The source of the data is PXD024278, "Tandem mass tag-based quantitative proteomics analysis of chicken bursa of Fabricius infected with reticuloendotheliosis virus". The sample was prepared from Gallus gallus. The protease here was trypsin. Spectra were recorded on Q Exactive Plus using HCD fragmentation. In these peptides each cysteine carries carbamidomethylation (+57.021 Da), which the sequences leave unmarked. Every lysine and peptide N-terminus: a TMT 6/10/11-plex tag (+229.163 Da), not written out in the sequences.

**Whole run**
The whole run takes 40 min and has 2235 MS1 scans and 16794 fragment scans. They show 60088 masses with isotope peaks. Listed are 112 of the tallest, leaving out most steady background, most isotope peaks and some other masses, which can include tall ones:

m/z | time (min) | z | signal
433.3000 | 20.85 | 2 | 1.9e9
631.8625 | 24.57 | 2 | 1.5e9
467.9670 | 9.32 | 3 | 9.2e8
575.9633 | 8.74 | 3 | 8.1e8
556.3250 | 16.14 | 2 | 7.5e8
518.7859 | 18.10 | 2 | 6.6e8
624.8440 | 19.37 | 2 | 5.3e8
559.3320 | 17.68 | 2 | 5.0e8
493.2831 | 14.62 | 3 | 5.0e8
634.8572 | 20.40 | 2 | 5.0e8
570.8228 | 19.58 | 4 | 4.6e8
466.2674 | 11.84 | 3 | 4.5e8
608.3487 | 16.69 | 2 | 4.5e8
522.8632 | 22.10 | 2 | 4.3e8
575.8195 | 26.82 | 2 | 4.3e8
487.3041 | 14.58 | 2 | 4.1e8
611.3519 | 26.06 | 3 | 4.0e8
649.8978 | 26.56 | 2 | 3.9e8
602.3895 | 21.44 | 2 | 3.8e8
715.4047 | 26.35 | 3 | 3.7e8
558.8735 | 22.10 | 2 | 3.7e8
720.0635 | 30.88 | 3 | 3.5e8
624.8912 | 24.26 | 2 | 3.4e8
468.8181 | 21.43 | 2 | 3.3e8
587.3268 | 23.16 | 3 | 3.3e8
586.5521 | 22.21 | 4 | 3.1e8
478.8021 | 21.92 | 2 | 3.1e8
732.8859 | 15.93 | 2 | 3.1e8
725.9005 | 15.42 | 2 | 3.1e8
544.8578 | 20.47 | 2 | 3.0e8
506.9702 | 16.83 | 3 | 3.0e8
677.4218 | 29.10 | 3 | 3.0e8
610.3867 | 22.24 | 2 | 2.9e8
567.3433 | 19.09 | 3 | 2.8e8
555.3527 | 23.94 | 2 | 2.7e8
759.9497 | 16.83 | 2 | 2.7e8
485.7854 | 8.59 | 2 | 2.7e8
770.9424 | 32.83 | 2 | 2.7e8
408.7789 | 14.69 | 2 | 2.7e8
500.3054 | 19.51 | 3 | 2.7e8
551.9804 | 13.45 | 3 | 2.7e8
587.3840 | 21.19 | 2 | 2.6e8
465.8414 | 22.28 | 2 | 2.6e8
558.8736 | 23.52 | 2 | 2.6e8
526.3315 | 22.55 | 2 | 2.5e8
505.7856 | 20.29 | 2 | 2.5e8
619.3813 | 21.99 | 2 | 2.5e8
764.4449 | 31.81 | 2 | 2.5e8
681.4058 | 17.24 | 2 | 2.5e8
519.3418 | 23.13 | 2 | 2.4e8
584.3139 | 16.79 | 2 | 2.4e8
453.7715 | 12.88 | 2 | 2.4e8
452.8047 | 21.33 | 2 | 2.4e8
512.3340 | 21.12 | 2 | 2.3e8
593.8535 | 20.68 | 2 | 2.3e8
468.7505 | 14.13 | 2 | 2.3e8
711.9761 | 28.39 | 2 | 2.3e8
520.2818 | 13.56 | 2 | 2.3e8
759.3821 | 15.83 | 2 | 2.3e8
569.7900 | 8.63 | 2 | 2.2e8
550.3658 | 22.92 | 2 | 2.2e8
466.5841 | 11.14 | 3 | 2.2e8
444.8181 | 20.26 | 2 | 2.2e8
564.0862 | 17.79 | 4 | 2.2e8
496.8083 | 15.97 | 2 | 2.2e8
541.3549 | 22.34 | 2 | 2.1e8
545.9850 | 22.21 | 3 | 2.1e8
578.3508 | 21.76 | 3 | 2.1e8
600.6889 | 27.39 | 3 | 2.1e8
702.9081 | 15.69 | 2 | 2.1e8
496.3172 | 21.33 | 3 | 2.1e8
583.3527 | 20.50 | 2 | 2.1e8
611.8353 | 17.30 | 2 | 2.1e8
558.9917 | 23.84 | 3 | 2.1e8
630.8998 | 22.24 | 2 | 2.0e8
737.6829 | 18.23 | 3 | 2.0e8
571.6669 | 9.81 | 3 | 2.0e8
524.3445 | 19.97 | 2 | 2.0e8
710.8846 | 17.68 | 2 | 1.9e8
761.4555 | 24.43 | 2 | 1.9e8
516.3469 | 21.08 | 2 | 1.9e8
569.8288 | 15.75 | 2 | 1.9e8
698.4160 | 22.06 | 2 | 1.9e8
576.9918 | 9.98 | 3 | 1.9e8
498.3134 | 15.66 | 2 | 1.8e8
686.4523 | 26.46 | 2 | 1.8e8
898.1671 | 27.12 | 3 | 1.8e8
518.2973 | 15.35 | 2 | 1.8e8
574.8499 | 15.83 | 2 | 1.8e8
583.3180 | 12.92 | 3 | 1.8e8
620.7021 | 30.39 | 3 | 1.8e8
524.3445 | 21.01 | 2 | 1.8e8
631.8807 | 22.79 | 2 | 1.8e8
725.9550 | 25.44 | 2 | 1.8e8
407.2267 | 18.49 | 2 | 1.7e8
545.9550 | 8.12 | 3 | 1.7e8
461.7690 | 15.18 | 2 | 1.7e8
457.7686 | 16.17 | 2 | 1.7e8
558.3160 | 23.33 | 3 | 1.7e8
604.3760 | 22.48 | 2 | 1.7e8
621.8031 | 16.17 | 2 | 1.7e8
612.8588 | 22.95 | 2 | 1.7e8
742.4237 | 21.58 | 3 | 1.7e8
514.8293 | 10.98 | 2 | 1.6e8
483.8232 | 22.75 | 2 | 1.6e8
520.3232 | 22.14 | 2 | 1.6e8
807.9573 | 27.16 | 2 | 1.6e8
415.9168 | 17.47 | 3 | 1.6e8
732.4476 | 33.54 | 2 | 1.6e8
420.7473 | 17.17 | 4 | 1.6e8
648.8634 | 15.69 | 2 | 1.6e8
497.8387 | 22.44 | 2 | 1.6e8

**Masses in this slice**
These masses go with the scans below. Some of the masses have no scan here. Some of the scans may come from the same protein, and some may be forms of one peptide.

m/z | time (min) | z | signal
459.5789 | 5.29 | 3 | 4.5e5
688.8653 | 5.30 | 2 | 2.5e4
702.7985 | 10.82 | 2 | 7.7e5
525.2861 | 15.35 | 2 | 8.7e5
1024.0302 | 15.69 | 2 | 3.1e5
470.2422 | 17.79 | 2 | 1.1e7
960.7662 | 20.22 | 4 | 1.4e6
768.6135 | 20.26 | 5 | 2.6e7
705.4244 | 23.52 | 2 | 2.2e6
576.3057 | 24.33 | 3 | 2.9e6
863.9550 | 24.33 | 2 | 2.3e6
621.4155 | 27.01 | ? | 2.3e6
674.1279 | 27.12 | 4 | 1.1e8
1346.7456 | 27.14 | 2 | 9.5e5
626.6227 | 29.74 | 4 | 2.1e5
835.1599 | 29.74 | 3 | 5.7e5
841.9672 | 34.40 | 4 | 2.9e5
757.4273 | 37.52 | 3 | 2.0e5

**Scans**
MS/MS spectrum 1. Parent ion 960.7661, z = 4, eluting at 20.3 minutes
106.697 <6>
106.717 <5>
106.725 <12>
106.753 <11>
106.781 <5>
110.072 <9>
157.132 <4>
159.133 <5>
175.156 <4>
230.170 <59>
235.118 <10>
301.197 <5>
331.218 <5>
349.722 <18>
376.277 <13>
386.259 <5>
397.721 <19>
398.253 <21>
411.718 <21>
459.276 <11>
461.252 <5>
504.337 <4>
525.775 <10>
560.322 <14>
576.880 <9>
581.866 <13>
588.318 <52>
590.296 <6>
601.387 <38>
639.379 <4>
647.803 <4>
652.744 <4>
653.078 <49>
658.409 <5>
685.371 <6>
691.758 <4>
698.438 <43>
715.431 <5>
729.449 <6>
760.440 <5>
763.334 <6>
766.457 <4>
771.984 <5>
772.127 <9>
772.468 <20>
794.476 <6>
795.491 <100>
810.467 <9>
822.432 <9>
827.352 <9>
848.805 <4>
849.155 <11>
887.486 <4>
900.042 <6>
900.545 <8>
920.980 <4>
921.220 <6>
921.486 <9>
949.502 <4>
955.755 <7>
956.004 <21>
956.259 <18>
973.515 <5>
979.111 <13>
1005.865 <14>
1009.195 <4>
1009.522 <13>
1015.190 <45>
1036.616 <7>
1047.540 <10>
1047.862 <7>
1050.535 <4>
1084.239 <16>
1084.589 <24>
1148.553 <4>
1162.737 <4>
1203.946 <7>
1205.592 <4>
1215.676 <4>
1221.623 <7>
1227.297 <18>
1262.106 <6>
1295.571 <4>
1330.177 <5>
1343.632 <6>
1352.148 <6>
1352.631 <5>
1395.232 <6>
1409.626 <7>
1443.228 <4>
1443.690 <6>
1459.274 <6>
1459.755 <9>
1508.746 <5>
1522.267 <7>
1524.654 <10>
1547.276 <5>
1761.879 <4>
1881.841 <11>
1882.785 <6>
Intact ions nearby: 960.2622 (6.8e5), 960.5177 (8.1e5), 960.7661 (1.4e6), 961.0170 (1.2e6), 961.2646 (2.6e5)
Plausible peptides:
#1 TQEPHVEEDDDELDGKLNYKPPPQK isolated at M+2 (99%)
Protein: Rho GDP dissociation inhibitor beta (ARHGDIB, F1NLT8)
Ions assigned:
376.277	y1
504.337	y2
601.387	y3
301.197	y3++
698.438	y4
349.722	y4++
795.491	y5
398.253	y5++
576.880	y6++
658.409	y7++
715.431	y8++
771.984	y9++
979.111	y11++
653.078	y11+++
1036.616	y12++
772.127	y14+++
810.467	y15+++
848.805	y16+++
1459.274	y19++
1084.239	y22+++
331.218	b1
459.276	b2
588.318	b3
685.371	b4
822.432	b5
411.718	b5++
921.486	b6
461.252	b6++
1050.535	b7
525.775	b7++
590.296	b8++
647.803	b9++
1409.626	b10
1524.654	b11
827.352	b12++
1881.841	b14
1148.553	b16++
1262.106	b18++
1343.632	b19++
1522.267	b20++
1015.190	b20+++
1047.540	b21+++
560.322	a3
955.755	parent-H2O++++
956.004	parent-NH3++++
235.118	int PH
110.072	imm. H
230.170	cleaved tag
772.468	y14+++ M+1
956.259	parent-NH3++++ M+1

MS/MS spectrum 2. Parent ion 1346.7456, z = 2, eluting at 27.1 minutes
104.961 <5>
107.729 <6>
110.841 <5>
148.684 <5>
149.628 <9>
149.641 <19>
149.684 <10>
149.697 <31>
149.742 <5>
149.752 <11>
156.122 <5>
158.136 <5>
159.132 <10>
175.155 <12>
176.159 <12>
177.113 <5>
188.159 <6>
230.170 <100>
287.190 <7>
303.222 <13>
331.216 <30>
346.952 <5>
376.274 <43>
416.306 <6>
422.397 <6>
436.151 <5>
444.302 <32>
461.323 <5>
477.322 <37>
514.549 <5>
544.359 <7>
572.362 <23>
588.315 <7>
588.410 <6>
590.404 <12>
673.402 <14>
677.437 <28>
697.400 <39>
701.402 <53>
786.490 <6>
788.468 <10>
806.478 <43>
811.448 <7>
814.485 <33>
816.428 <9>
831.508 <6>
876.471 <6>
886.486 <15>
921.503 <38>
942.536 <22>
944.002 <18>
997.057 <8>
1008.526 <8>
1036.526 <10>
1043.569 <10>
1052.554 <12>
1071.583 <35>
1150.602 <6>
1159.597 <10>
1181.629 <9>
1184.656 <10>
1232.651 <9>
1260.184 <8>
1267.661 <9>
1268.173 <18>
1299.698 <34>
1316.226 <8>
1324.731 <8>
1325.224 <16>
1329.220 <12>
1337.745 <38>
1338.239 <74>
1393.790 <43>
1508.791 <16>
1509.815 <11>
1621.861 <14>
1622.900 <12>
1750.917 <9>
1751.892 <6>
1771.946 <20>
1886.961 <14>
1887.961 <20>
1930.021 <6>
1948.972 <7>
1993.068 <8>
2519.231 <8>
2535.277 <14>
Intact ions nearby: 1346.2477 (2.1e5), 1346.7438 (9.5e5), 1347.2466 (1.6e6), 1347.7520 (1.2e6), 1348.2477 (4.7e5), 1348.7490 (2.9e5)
Plausible peptides:
#1 TLQELQELDKDDESLTK (99%)
Protein: Rho GDP dissociation inhibitor beta (ARHGDIB, F1NLT8)
Ions assigned:
376.274	y1
477.322	y2
590.404	y3
677.437	y4
806.478	y5
921.503	y6
1036.526	y7
1393.790	y8
697.400	y8++
1508.791	y9
811.448	y10++
1750.917	y11
1181.629	y16++
331.216	b1
444.302	b2
572.362	b3
701.402	b4
814.485	b5
942.536	b6
1071.583	b7
1184.656	b8
1299.698	b9
1771.946	b11
886.486	b11++
944.002	b12++
1008.526	b13++
788.468	y5-H2O
1052.554	y14-NH3++
1150.602	b16-NH3++
303.222	a1
416.306	a2
544.359	a3
673.402	a4
786.490	a5
1337.745	parent-H2O++
1338.239	parent-NH3++
588.315	int DKD
230.170	cleaved tag

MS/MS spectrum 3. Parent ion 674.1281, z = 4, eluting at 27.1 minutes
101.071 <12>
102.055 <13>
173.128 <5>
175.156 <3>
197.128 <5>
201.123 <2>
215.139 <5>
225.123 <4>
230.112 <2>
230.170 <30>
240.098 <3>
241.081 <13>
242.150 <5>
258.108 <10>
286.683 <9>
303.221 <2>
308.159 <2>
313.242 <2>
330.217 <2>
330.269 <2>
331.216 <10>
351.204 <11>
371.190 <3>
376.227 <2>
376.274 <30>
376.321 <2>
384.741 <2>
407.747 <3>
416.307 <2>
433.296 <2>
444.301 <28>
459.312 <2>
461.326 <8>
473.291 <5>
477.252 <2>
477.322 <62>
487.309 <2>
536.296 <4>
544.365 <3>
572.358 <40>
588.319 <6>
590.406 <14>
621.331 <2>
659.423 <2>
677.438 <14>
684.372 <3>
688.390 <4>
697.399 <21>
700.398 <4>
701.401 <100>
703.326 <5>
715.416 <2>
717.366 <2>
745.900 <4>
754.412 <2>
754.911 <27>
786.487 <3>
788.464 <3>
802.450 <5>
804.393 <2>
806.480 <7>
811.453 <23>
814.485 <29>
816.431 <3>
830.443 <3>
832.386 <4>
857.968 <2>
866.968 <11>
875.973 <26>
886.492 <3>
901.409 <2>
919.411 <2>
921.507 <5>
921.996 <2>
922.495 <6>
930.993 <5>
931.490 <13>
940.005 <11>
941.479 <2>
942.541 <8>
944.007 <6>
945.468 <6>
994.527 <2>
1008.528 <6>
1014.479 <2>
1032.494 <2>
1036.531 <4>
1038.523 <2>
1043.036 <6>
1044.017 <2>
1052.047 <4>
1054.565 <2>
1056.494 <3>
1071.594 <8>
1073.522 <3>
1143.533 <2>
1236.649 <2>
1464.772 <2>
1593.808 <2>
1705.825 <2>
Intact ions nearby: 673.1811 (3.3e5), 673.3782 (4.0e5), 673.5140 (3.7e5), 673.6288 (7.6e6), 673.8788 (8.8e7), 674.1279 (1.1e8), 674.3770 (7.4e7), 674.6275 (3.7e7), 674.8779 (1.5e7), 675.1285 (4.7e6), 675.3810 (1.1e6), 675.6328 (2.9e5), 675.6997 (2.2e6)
Plausible peptides:
#1 TLQELQELDKDDESLTK isolated at M+1 (99%)
Protein: Rho GDP dissociation inhibitor beta (ARHGDIB, F1NLT8)
Ions assigned:
376.274	y1
477.322	y2
590.406	y3
677.438	y4
806.480	y5
921.507	y6
1036.531	y7
697.399	y8++
754.911	y9++
811.453	y10++
875.973	y11++
940.005	y12++
331.216	b1
444.301	b2
572.358	b3
701.401	b4
814.485	b5
942.541	b6
1071.594	b7
886.492	b11++
944.007	b12++
1008.528	b13++
1052.047	b14++
459.312	y2-H2O
659.423	y4-H2O
330.217	y4-H2O++
788.464	y5-H2O
688.390	y8-H2O++
745.900	y9-H2O++
802.450	y10-H2O++
866.968	y11-H2O++
930.993	y12-H2O++
931.490	y12-NH3++
684.372	b4-NH3
1054.565	b7-NH3
1043.036	b14-H2O++
303.221	a1
416.307	a2
544.365	a3
786.487	a5
173.128	int SL-CO
197.128	int LT-H2O
201.123	int SL
215.139	int LT
230.112	int QE-CO
240.098	int QE-H2O
242.150	int LQ
258.108	int QE
371.190	int LQE
473.291	int DK
588.319	int DKD
715.416	int ELDK
101.071	imm. Q
102.055	imm. E
230.170	cleaved tag

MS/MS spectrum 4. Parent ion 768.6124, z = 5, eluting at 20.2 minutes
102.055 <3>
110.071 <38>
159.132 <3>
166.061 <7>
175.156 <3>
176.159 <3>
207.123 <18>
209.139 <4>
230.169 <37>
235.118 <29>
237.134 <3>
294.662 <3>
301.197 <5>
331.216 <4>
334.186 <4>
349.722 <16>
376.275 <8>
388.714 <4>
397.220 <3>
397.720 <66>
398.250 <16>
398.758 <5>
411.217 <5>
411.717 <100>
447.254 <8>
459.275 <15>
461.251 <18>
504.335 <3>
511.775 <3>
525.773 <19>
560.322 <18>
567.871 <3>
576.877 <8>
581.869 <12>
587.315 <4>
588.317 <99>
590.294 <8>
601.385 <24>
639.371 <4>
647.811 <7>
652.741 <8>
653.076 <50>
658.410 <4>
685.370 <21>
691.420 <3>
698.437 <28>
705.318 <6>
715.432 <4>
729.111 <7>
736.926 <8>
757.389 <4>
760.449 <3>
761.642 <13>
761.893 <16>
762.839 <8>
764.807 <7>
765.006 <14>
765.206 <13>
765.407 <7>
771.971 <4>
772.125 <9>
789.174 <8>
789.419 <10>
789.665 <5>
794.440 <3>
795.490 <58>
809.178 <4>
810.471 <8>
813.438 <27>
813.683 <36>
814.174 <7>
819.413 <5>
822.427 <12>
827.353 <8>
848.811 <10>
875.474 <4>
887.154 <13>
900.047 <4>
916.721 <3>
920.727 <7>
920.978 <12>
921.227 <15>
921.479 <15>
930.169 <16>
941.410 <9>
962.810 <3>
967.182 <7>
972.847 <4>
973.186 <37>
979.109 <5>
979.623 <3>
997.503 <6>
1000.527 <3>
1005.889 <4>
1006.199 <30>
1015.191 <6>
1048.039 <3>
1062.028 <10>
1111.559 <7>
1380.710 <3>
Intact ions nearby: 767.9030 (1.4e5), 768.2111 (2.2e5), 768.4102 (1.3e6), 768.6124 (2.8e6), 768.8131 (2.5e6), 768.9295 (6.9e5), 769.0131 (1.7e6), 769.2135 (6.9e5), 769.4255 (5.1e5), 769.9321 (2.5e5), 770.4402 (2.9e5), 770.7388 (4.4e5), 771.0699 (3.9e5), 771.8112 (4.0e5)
Plausible peptides:
#1 TQEPHVEEDDDELDGKLNYKPPPQK isolated at M+1 (99%)
Protein: Rho GDP dissociation inhibitor beta (ARHGDIB, F1NLT8)
Ions assigned:
376.275	y1
504.335	y2
601.385	y3
301.197	y3++
698.437	y4
349.722	y4++
795.490	y5
398.250	y5++
576.877	y6++
658.410	y7++
715.432	y8++
771.971	y9++
979.109	y11++
653.076	y11+++
691.420	y12+++
729.111	y13+++
772.125	y14+++
810.471	y15+++
848.811	y16+++
887.154	y17+++
930.169	y18+++
973.186	y19+++
1006.199	y20+++
331.216	b1
459.275	b2
588.317	b3
685.370	b4
822.427	b5
411.717	b5++
461.251	b6++
525.773	b7++
590.294	b8++
647.811	b9++
705.318	b10++
762.839	b11++
827.353	b12++
941.410	b14++
1015.191	b20+++
560.322	a3
764.807	parent-H2O^5
765.006	parent-NH3^5
207.123	int PH-CO
209.139	int HV-CO
235.118	int PH
237.134	int HV
334.186	int PHV
102.055	imm. E
110.071	imm. H
230.169	cleaved tag
765.206	parent-NH3^5 M+1
765.407	parent-NH3^5 M+2

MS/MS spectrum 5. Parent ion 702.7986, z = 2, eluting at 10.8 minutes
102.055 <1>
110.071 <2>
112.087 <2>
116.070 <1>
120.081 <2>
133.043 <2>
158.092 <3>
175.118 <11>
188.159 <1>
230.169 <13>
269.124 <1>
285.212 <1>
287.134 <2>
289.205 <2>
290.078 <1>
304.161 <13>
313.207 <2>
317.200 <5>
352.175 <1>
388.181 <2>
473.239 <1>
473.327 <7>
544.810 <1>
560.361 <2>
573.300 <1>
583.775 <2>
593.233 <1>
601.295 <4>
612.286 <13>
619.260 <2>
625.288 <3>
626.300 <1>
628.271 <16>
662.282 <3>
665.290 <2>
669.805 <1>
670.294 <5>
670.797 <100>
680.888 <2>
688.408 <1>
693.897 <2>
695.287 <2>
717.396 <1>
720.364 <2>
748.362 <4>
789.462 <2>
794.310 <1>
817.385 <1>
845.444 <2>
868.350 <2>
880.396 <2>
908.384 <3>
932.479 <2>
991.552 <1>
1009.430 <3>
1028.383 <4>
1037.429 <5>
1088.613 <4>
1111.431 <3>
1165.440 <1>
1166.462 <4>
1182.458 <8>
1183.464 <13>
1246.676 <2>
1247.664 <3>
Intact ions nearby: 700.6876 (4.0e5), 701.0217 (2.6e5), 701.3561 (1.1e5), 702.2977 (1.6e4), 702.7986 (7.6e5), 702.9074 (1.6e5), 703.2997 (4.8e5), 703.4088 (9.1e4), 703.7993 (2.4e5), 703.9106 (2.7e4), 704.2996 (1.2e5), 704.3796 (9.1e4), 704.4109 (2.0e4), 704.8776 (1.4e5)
Plausible peptides:
#1 M[+15.9949]CQFCEER (90%)
Protein: Phosphatidylinositol 4,5-bisphosphate 3-kinase catalytic subunit delta isoform (PIK3CD, F1NHX1)
Ions assigned:
175.118	y1
304.161	y2
593.233	y4
868.350	y6
1028.383	y7
665.290	b3
158.092	y1-NH3
287.134	y2-NH3
601.295	b3-CH4SO
748.362	b4-CH4SO
1037.429	b6-CH4SO
670.797	parent-CH4SO++
102.055	imm. E
112.087	imm. R-NH3
120.081	imm. F
133.043	imm. C(cam)
230.169	cleaved tag

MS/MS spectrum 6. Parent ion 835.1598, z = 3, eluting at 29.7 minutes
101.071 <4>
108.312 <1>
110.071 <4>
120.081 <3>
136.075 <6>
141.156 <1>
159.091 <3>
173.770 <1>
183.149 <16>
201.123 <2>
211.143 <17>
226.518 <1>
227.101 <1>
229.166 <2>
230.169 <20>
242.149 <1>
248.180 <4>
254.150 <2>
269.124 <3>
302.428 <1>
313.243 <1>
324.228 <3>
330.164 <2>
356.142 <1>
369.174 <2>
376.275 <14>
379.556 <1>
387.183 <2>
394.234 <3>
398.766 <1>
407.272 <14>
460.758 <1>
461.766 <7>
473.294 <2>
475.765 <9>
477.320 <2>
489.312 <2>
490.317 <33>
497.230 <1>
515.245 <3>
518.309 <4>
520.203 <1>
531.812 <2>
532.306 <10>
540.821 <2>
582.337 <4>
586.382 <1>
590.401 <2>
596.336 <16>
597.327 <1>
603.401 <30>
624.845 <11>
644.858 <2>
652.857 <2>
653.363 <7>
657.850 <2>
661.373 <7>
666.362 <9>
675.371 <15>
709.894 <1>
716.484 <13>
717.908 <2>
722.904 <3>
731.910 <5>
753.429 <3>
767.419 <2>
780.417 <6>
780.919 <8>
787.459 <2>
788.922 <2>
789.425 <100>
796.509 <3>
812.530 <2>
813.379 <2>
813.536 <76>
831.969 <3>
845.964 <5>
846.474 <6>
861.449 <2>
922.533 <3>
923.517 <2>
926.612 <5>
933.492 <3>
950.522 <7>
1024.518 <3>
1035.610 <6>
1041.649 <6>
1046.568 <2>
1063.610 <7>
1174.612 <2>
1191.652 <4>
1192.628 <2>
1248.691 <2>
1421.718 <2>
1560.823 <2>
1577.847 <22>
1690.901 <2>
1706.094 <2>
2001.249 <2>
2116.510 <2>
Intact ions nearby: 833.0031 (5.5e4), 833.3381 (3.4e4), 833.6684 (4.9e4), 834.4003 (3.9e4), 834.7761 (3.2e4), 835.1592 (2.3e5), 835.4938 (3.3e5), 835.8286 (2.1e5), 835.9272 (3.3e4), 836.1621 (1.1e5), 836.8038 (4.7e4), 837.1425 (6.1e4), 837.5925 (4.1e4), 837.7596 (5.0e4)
Plausible peptides:
#1 RVTNSYIQGTLDIPLINK (99%)
Protein: Medium-chain acyl-CoA ligase ACSF2, mitochondrial (ACSF2, A0A8V1AJQ5)
Ions assigned:
376.275	y1
490.317	y2
603.401	y3
716.484	y4
813.536	y5
407.272	y5++
926.612	y6
1041.649	y7
586.382	b3
787.459	b5
394.234	b5++
950.522	b6
475.765	b6++
1063.610	b7
532.306	b7++
596.336	b8++
1248.691	b9
624.845	b9++
675.371	b10++
731.910	b11++
1577.847	b12
789.425	b12++
845.964	b13++
473.294	y2-NH3
796.509	y5-NH3
933.492	b6-NH3
666.362	b10-H2O++
722.904	b11-H2O++
1560.823	b12-NH3
780.417	b12-H2O++
780.919	b12-NH3++
922.533	a6
1035.610	a7
183.149	int IP-CO
201.123	int VT
211.143	int IP
242.149	int IQ
324.228	int IPL
330.164	int TLD
387.183	int GTLD
101.071	imm. Q
136.075	imm. Y
230.169	cleaved tag

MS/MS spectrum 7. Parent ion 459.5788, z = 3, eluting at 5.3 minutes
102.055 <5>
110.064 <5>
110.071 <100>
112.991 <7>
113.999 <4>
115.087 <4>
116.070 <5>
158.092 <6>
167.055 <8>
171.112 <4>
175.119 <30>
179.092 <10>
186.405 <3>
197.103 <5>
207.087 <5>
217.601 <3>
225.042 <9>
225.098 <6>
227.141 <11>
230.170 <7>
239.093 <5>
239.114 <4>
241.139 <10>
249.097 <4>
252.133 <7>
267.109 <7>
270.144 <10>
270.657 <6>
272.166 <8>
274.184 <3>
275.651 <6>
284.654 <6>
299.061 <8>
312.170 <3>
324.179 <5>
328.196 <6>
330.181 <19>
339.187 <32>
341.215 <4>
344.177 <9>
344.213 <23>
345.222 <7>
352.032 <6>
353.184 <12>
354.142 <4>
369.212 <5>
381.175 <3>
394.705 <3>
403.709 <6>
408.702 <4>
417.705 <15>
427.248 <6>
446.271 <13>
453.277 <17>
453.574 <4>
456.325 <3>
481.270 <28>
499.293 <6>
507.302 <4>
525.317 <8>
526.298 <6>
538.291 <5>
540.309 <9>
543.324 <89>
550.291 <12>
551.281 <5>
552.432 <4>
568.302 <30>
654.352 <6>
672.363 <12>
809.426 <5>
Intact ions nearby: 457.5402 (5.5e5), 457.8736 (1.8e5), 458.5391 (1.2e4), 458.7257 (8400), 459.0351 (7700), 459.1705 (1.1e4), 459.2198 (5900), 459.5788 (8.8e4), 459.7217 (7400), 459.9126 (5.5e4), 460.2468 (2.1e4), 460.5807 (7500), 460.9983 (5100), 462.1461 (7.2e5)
Plausible peptides:
#1 NHSHEPTAVR (99%)
Protein: Kinetochore associated 1 (KNTC1, A0A8V1A857)
Ions assigned:
175.119	y1
274.184	y2
345.222	y3
446.271	y4
543.324	y5
272.166	y5++
672.363	y6
809.426	y7
344.213	b1
481.270	b2
241.139	b2++
568.302	b3
284.654	b3++
353.184	b4++
417.705	b5++
158.092	y1-NH3
328.196	y3-NH3
525.317	y5-H2O
526.298	y5-NH3
654.352	y6-H2O
550.291	b3-H2O
551.281	b3-NH3
275.651	b3-H2O++
344.177	b4-H2O++
408.702	b5-H2O++
453.277	a2
540.309	a3
453.574	parent-H2O+++
171.112	int AV
197.103	int HS-CO
207.087	int HS-H2O
225.098	int HS
239.114	int HE-CO
249.097	int HE-H2O
252.133	int PTA-H2O
267.109	int HE
270.144	int PTA
354.142	int SHE
369.212	int PTAV
102.055	imm. E
110.071	imm. H
230.170	cleaved tag

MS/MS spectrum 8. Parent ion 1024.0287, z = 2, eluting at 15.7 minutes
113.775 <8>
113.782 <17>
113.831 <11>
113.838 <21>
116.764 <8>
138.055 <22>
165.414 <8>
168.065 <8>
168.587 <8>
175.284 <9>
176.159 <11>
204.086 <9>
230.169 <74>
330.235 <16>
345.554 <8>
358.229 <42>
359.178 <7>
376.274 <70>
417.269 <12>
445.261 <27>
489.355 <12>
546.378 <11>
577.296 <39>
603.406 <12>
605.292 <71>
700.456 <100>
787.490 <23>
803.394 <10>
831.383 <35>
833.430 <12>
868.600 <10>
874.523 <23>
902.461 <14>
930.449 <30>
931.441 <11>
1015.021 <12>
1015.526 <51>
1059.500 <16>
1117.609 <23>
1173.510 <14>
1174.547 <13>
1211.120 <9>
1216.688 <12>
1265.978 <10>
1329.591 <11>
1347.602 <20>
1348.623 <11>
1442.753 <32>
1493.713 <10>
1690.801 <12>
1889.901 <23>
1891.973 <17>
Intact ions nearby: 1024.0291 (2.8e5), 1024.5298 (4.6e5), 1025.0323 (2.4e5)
Plausible peptides:
#1 QSCPEVENSSPGGIK (99%)
Protein: Medium-chain acyl-CoA ligase ACSF2, mitochondrial (ACSF2, A0A8V1AJQ5)
Ions assigned:
376.274	y1
489.355	y2
546.378	y3
603.406	y4
700.456	y5
787.490	y6
874.523	y7
1117.609	y9
1216.688	y10
1442.753	y12
358.229	b1
445.261	b2
605.292	b3
831.383	b5
930.449	b6
1059.500	b7
1347.602	b10
1329.591	b10-H2O
330.235	a1
417.269	a2
577.296	a3
803.394	a5
902.461	a6
1015.021	parent-H2O++
1015.526	parent-NH3++
230.169	cleaved tag

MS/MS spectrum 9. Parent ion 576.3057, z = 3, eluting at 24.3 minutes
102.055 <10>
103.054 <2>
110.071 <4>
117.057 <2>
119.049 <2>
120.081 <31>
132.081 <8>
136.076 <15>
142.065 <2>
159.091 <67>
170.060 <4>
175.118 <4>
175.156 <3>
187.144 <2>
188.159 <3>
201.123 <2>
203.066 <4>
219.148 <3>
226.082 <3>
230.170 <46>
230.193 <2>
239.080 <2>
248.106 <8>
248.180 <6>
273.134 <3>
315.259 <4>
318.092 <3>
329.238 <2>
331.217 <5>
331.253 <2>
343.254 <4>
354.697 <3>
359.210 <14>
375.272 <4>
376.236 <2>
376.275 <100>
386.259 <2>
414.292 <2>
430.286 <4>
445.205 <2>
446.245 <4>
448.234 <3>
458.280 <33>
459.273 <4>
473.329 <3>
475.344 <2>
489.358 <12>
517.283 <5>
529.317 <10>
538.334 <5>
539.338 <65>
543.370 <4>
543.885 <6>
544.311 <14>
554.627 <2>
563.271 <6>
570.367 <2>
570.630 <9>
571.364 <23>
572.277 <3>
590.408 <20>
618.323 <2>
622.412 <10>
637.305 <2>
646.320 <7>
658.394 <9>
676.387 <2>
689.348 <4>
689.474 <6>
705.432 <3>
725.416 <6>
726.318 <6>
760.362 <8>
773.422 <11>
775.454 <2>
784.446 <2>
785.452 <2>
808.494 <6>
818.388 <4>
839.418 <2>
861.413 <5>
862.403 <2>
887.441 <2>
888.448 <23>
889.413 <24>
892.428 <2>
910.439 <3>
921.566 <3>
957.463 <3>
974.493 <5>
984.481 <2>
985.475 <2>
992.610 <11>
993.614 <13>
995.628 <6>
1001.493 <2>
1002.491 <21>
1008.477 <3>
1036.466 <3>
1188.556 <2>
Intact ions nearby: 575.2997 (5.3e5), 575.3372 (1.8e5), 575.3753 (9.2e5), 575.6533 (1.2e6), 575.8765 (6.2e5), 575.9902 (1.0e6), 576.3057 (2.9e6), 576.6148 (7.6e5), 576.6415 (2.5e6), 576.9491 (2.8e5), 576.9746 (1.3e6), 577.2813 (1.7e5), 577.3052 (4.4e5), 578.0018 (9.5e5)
Plausible peptides:
#1 EVISDDNWYK (99%)
Protein: Medium-chain acyl-CoA ligase ACSF2, mitochondrial (ACSF2, A0A8V1AJQ5)
Ions assigned:
376.275	y1
539.338	y2
725.416	y3
359.210	b1
458.280	b2
571.364	b3
658.394	b4
773.422	b5
888.448	b6
1002.491	b7
354.697	y3-NH3++
984.481	b7-H2O
331.217	a1
430.286	a2
543.370	a3
974.493	a7
570.630	parent-NH3+++
201.123	int IS
203.066	int SD
318.092	int SDD
102.055	imm. E
136.076	imm. Y
159.091	imm. W
230.170	cleaved tag

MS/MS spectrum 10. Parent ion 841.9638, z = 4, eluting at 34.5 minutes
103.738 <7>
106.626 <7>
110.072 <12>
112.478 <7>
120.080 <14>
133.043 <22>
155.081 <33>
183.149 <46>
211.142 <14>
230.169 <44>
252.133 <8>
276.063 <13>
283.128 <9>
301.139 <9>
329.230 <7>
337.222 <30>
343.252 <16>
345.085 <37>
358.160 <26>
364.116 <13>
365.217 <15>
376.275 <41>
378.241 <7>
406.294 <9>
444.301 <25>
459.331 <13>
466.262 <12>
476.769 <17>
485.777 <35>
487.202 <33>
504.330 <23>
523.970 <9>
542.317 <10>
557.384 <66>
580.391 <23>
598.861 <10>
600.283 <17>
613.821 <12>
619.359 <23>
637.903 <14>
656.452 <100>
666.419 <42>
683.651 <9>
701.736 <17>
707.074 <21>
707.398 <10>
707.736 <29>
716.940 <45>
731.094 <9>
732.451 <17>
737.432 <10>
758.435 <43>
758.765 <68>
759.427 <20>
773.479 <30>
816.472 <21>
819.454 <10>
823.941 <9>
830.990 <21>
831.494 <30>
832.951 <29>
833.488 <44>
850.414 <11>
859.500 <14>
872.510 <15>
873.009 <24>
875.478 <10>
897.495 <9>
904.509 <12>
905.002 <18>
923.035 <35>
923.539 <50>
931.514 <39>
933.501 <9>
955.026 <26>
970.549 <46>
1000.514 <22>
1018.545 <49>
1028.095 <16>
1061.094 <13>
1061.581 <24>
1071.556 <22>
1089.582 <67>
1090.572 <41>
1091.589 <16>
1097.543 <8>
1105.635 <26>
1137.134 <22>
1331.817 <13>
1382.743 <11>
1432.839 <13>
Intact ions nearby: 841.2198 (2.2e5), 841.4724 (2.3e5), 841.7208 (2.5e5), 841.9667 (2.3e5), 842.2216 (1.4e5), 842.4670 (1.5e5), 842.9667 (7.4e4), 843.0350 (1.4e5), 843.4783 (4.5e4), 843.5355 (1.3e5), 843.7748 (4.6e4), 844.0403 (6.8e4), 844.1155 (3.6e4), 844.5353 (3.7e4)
Plausible peptides:
#1 LTLVCDSAPGPITM[+15.9949]DLTGDLEALKK isolated at M+3 (80%)
#2 LTLVCDSAP[+15.9949]GPITMDLTGDLEALKK isolated at M+3 (10%)
Protein: Rho GDP dissociation inhibitor beta (ARHGDIB, F1NLT8)
Ions assigned (first sequence):
376.275	y1
459.331	y4++
580.391	y6++
637.903	y7++
1331.817	y8
666.419	y8++
716.940	y9++
773.479	y10++
830.990	y11++
904.509	y12++
955.026	y13++
707.074	y15+++
1137.134	y17++
758.435	y17+++
343.252	b1
444.301	b2
557.384	b3
656.452	b4
816.472	b5
931.514	b6
1018.545	b7
1089.582	b8
872.510	y12-CH4SO++
923.035	y13-CH4SO++
1000.514	b7-H2O
1071.556	b8-H2O
1061.581	a8
252.133	int PGP
358.160	int DLE
364.116	int TM[+15.9949]D
365.217	int PGPI
466.262	int PGPIT
133.043	imm. C(cam)
230.169	cleaved tag
758.765	y17+++ M+1
831.494	y11++ M+1
873.009	y12-CH4SO++ M+1
905.002	y12++ M+1
923.539	y13-CH4SO++ M+1

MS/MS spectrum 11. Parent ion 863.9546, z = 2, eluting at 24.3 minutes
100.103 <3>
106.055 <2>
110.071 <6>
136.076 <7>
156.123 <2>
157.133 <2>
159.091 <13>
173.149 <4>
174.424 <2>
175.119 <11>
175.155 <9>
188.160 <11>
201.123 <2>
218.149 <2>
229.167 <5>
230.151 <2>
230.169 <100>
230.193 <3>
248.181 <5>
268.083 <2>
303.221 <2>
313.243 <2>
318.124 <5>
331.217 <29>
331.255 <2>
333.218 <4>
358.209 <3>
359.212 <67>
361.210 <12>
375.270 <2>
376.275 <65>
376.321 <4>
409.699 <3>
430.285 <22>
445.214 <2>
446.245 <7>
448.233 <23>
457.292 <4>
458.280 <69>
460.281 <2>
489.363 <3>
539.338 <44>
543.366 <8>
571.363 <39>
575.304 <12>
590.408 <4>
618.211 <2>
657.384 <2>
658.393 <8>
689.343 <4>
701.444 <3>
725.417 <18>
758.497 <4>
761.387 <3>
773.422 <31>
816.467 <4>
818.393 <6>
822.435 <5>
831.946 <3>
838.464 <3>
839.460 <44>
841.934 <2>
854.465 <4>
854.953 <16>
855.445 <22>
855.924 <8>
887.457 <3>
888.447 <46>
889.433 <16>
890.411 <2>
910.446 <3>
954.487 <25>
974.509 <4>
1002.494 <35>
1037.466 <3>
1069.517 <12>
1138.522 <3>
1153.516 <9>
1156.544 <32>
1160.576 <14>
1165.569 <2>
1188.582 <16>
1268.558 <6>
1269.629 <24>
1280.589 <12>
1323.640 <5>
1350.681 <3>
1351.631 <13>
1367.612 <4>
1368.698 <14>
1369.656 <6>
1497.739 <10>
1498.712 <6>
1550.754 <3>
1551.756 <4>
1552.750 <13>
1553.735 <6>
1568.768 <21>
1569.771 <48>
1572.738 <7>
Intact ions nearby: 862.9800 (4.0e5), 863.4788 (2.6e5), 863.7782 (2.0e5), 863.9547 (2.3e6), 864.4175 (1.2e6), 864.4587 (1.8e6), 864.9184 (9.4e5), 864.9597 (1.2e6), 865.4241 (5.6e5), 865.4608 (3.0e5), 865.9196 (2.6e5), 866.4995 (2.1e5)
Same neutral mass as scan 9, in a different charge state and at about the same time. Shared peaks include that scan's b3, b4, b5, b6, b7, y1, y2 and y3.
Plausible peptides:
#1 EVISDDNWYK (99%)
Protein: Medium-chain acyl-CoA ligase ACSF2, mitochondrial (ACSF2, A0A8V1AJQ5)
Ions assigned:
376.275	y1
539.338	y2
725.417	y3
839.460	y4
954.487	y5
1069.517	y6
1156.544	y7
1269.629	y8
1368.698	y9
359.212	b1
458.280	b2
571.363	b3
658.393	b4
773.422	b5
888.447	b6
1002.494	b7
1351.631	b9
822.435	y4-NH3
1350.681	y9-H2O
331.217	a1
430.285	a2
543.366	a3
1323.640	a9
854.953	parent-H2O++
855.445	parent-NH3++
201.123	int IS
136.076	imm. Y
159.091	imm. W
230.169	cleaved tag

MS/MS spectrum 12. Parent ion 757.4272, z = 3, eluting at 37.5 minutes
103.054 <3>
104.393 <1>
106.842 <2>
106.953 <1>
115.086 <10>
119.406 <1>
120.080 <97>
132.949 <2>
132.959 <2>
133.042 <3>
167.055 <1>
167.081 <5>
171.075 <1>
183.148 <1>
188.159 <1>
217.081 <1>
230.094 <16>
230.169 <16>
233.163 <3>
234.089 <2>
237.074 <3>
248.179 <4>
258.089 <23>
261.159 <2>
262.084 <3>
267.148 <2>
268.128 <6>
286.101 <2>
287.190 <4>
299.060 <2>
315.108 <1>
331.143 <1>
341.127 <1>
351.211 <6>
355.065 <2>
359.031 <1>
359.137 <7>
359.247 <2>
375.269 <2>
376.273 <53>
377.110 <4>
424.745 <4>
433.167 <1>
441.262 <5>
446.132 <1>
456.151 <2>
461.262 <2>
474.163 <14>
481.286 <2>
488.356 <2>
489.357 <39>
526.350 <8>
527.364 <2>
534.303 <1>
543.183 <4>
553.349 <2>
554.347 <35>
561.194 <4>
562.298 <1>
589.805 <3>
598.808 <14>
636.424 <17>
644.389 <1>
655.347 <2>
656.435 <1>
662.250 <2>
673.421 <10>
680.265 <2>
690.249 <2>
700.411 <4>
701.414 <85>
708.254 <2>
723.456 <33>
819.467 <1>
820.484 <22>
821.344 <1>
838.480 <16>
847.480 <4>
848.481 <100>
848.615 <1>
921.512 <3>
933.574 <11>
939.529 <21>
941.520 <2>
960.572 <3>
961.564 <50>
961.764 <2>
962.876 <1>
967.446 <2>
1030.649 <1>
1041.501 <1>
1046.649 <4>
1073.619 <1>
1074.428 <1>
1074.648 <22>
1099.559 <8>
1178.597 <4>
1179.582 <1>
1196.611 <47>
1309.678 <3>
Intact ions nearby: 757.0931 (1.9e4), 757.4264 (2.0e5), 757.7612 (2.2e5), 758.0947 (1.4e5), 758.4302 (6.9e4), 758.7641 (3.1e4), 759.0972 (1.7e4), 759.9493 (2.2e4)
Plausible peptides:
#1 GPGLFFILPCTDSFIK (99%)
Protein: Stomatin (STOM, E1BTV1)
Ions assigned:
376.273	y1
489.357	y2
636.424	y3
723.456	y4
838.480	y5
939.529	y6
1099.559	y7
1196.611	y8
598.808	y8++
655.347	y9++
287.190	b1
441.262	b3
554.347	b4
701.414	b5
848.481	b6
961.564	b7
1074.648	b8
359.247	y1-NH3
921.512	y6-H2O
461.262	y6-H2O++
1178.597	y8-H2O
1179.582	y8-NH3
589.805	y8-H2O++
526.350	a4
673.421	a5
820.484	a6
933.574	a7
1046.649	a8
217.081	int TD
230.094	int PC-CO
233.163	int LF-CO
234.089	int CT-CO
258.089	int PC
261.159	int LF
262.084	int CT
341.127	int PCT-H2O
359.137	int PCT
377.110	int CTD
474.163	int PCTD
561.194	int PCTDS
562.298	int PGLFF
120.080	imm. F
133.042	imm. C(cam)
230.169	cleaved tag

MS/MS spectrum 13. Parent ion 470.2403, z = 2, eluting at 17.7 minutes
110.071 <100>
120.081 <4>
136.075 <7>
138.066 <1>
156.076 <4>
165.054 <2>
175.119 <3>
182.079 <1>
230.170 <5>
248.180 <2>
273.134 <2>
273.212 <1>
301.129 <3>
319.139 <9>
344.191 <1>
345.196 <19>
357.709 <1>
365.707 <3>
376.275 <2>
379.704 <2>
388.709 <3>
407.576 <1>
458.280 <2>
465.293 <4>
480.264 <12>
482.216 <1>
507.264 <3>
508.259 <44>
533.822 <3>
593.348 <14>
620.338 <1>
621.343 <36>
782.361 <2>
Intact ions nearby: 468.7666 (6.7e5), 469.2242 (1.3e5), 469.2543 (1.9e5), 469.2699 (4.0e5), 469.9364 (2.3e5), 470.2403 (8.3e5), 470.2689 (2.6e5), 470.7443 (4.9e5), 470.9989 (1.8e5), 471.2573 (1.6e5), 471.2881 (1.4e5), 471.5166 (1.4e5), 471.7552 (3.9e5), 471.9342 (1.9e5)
Plausible peptides: unknown

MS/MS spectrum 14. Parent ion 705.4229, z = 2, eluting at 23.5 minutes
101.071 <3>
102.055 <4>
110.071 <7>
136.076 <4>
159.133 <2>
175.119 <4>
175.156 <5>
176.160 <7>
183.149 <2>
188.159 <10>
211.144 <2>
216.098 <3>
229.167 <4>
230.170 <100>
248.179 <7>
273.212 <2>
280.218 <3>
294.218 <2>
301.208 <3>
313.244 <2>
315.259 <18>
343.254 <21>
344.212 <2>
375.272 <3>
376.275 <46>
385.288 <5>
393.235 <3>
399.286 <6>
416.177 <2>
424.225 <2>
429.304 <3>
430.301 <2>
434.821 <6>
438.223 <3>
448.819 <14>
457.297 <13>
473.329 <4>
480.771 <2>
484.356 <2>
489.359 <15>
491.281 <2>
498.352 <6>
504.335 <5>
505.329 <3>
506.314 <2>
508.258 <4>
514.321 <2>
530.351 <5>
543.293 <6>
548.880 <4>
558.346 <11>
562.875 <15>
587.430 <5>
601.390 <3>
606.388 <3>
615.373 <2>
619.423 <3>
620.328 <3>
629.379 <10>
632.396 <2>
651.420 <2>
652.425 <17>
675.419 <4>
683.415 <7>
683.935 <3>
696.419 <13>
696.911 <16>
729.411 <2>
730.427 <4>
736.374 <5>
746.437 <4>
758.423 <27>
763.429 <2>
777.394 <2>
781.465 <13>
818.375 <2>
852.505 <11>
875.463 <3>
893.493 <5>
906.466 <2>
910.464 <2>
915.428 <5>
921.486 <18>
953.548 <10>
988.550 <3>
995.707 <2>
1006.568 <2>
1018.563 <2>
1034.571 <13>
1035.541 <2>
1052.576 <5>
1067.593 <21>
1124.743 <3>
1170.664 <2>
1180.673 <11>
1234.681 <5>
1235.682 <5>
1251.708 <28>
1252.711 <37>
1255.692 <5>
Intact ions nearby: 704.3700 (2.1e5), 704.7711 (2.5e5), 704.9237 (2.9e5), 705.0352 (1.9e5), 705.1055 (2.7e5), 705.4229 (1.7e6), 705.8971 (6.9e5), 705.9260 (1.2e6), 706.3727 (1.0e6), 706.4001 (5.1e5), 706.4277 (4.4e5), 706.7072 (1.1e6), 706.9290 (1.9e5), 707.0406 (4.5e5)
Plausible peptides:
#1 LNTAEYLK (99%)
Protein: Kinetochore associated 1 (KNTC1, A0A8V1A857)
Ions assigned:
376.275	y1
489.359	y2
652.425	y3
781.465	y4
852.505	y5
953.548	y6
1067.593	y7
343.254	b1
457.297	b2
558.346	b3
629.379	b4
758.423	b5
921.486	b6
1034.571	b7
315.259	a1
429.304	a2
530.351	a3
601.390	a4
730.427	a5
893.493	a6
696.419	parent-H2O++
696.911	parent-NH3++
416.177	int NTAE
102.055	imm. E
136.076	imm. Y
230.170	cleaved tag

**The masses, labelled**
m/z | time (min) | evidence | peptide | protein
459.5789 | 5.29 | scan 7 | NHSHEPTAVR | KNTC1
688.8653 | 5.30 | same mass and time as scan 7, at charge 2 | NHSHEPTAVR | KNTC1
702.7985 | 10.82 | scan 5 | M[+15.9949]CQFCEER | PIK3CD
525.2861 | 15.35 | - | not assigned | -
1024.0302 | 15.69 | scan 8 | QSCPEVENSSPGGIK | ACSF2
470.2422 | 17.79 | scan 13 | not assigned | -
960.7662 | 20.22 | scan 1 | TQEPHVEEDDDELDGKLNYKPPPQK isolated at M+2 | ARHGDIB
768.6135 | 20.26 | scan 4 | TQEPHVEEDDDELDGKLNYKPPPQK isolated at M+1 | ARHGDIB
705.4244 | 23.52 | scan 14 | LNTAEYLK | KNTC1
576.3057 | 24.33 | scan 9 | EVISDDNWYK | ACSF2
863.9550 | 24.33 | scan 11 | EVISDDNWYK | ACSF2
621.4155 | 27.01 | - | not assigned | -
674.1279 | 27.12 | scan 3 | TLQELQELDKDDESLTK isolated at M+1 | ARHGDIB
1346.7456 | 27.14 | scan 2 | TLQELQELDKDDESLTK | ARHGDIB
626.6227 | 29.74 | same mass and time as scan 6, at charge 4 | RVTNSYIQGTLDIPLINK | ACSF2
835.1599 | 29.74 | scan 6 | RVTNSYIQGTLDIPLINK | ACSF2
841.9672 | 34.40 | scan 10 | LTLVCDSAPGPITM[+15.9949]DLTGDLEALKK isolated at M+3 (site uncertain) | ARHGDIB
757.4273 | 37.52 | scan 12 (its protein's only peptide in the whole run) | GPGLFFILPCTDSFIK | STOM (rests on one peptide)

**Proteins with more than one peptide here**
- Scans 1, 2, 3, 4 and 10: 3 peptides of Rho GDP dissociation inhibitor beta (ARHGDIB, F1NLT8). These scans cover residues 5-46 and 71-95 of its 200 residues.
- Scans 6, 8, 9 and 11: 3 peptides of Medium-chain acyl-CoA ligase ACSF2, mitochondrial (ACSF2, A0A8V1AJQ5). These scans cover residues 246-263, 383-397 and 668-677 of its 802 residues.
- Scans 7 and 14: 2 peptides of Kinetochore associated 1 (KNTC1, A0A8V1A857). These scans cover residues 1770-1777 and 1967-1976 of its 2235 residues.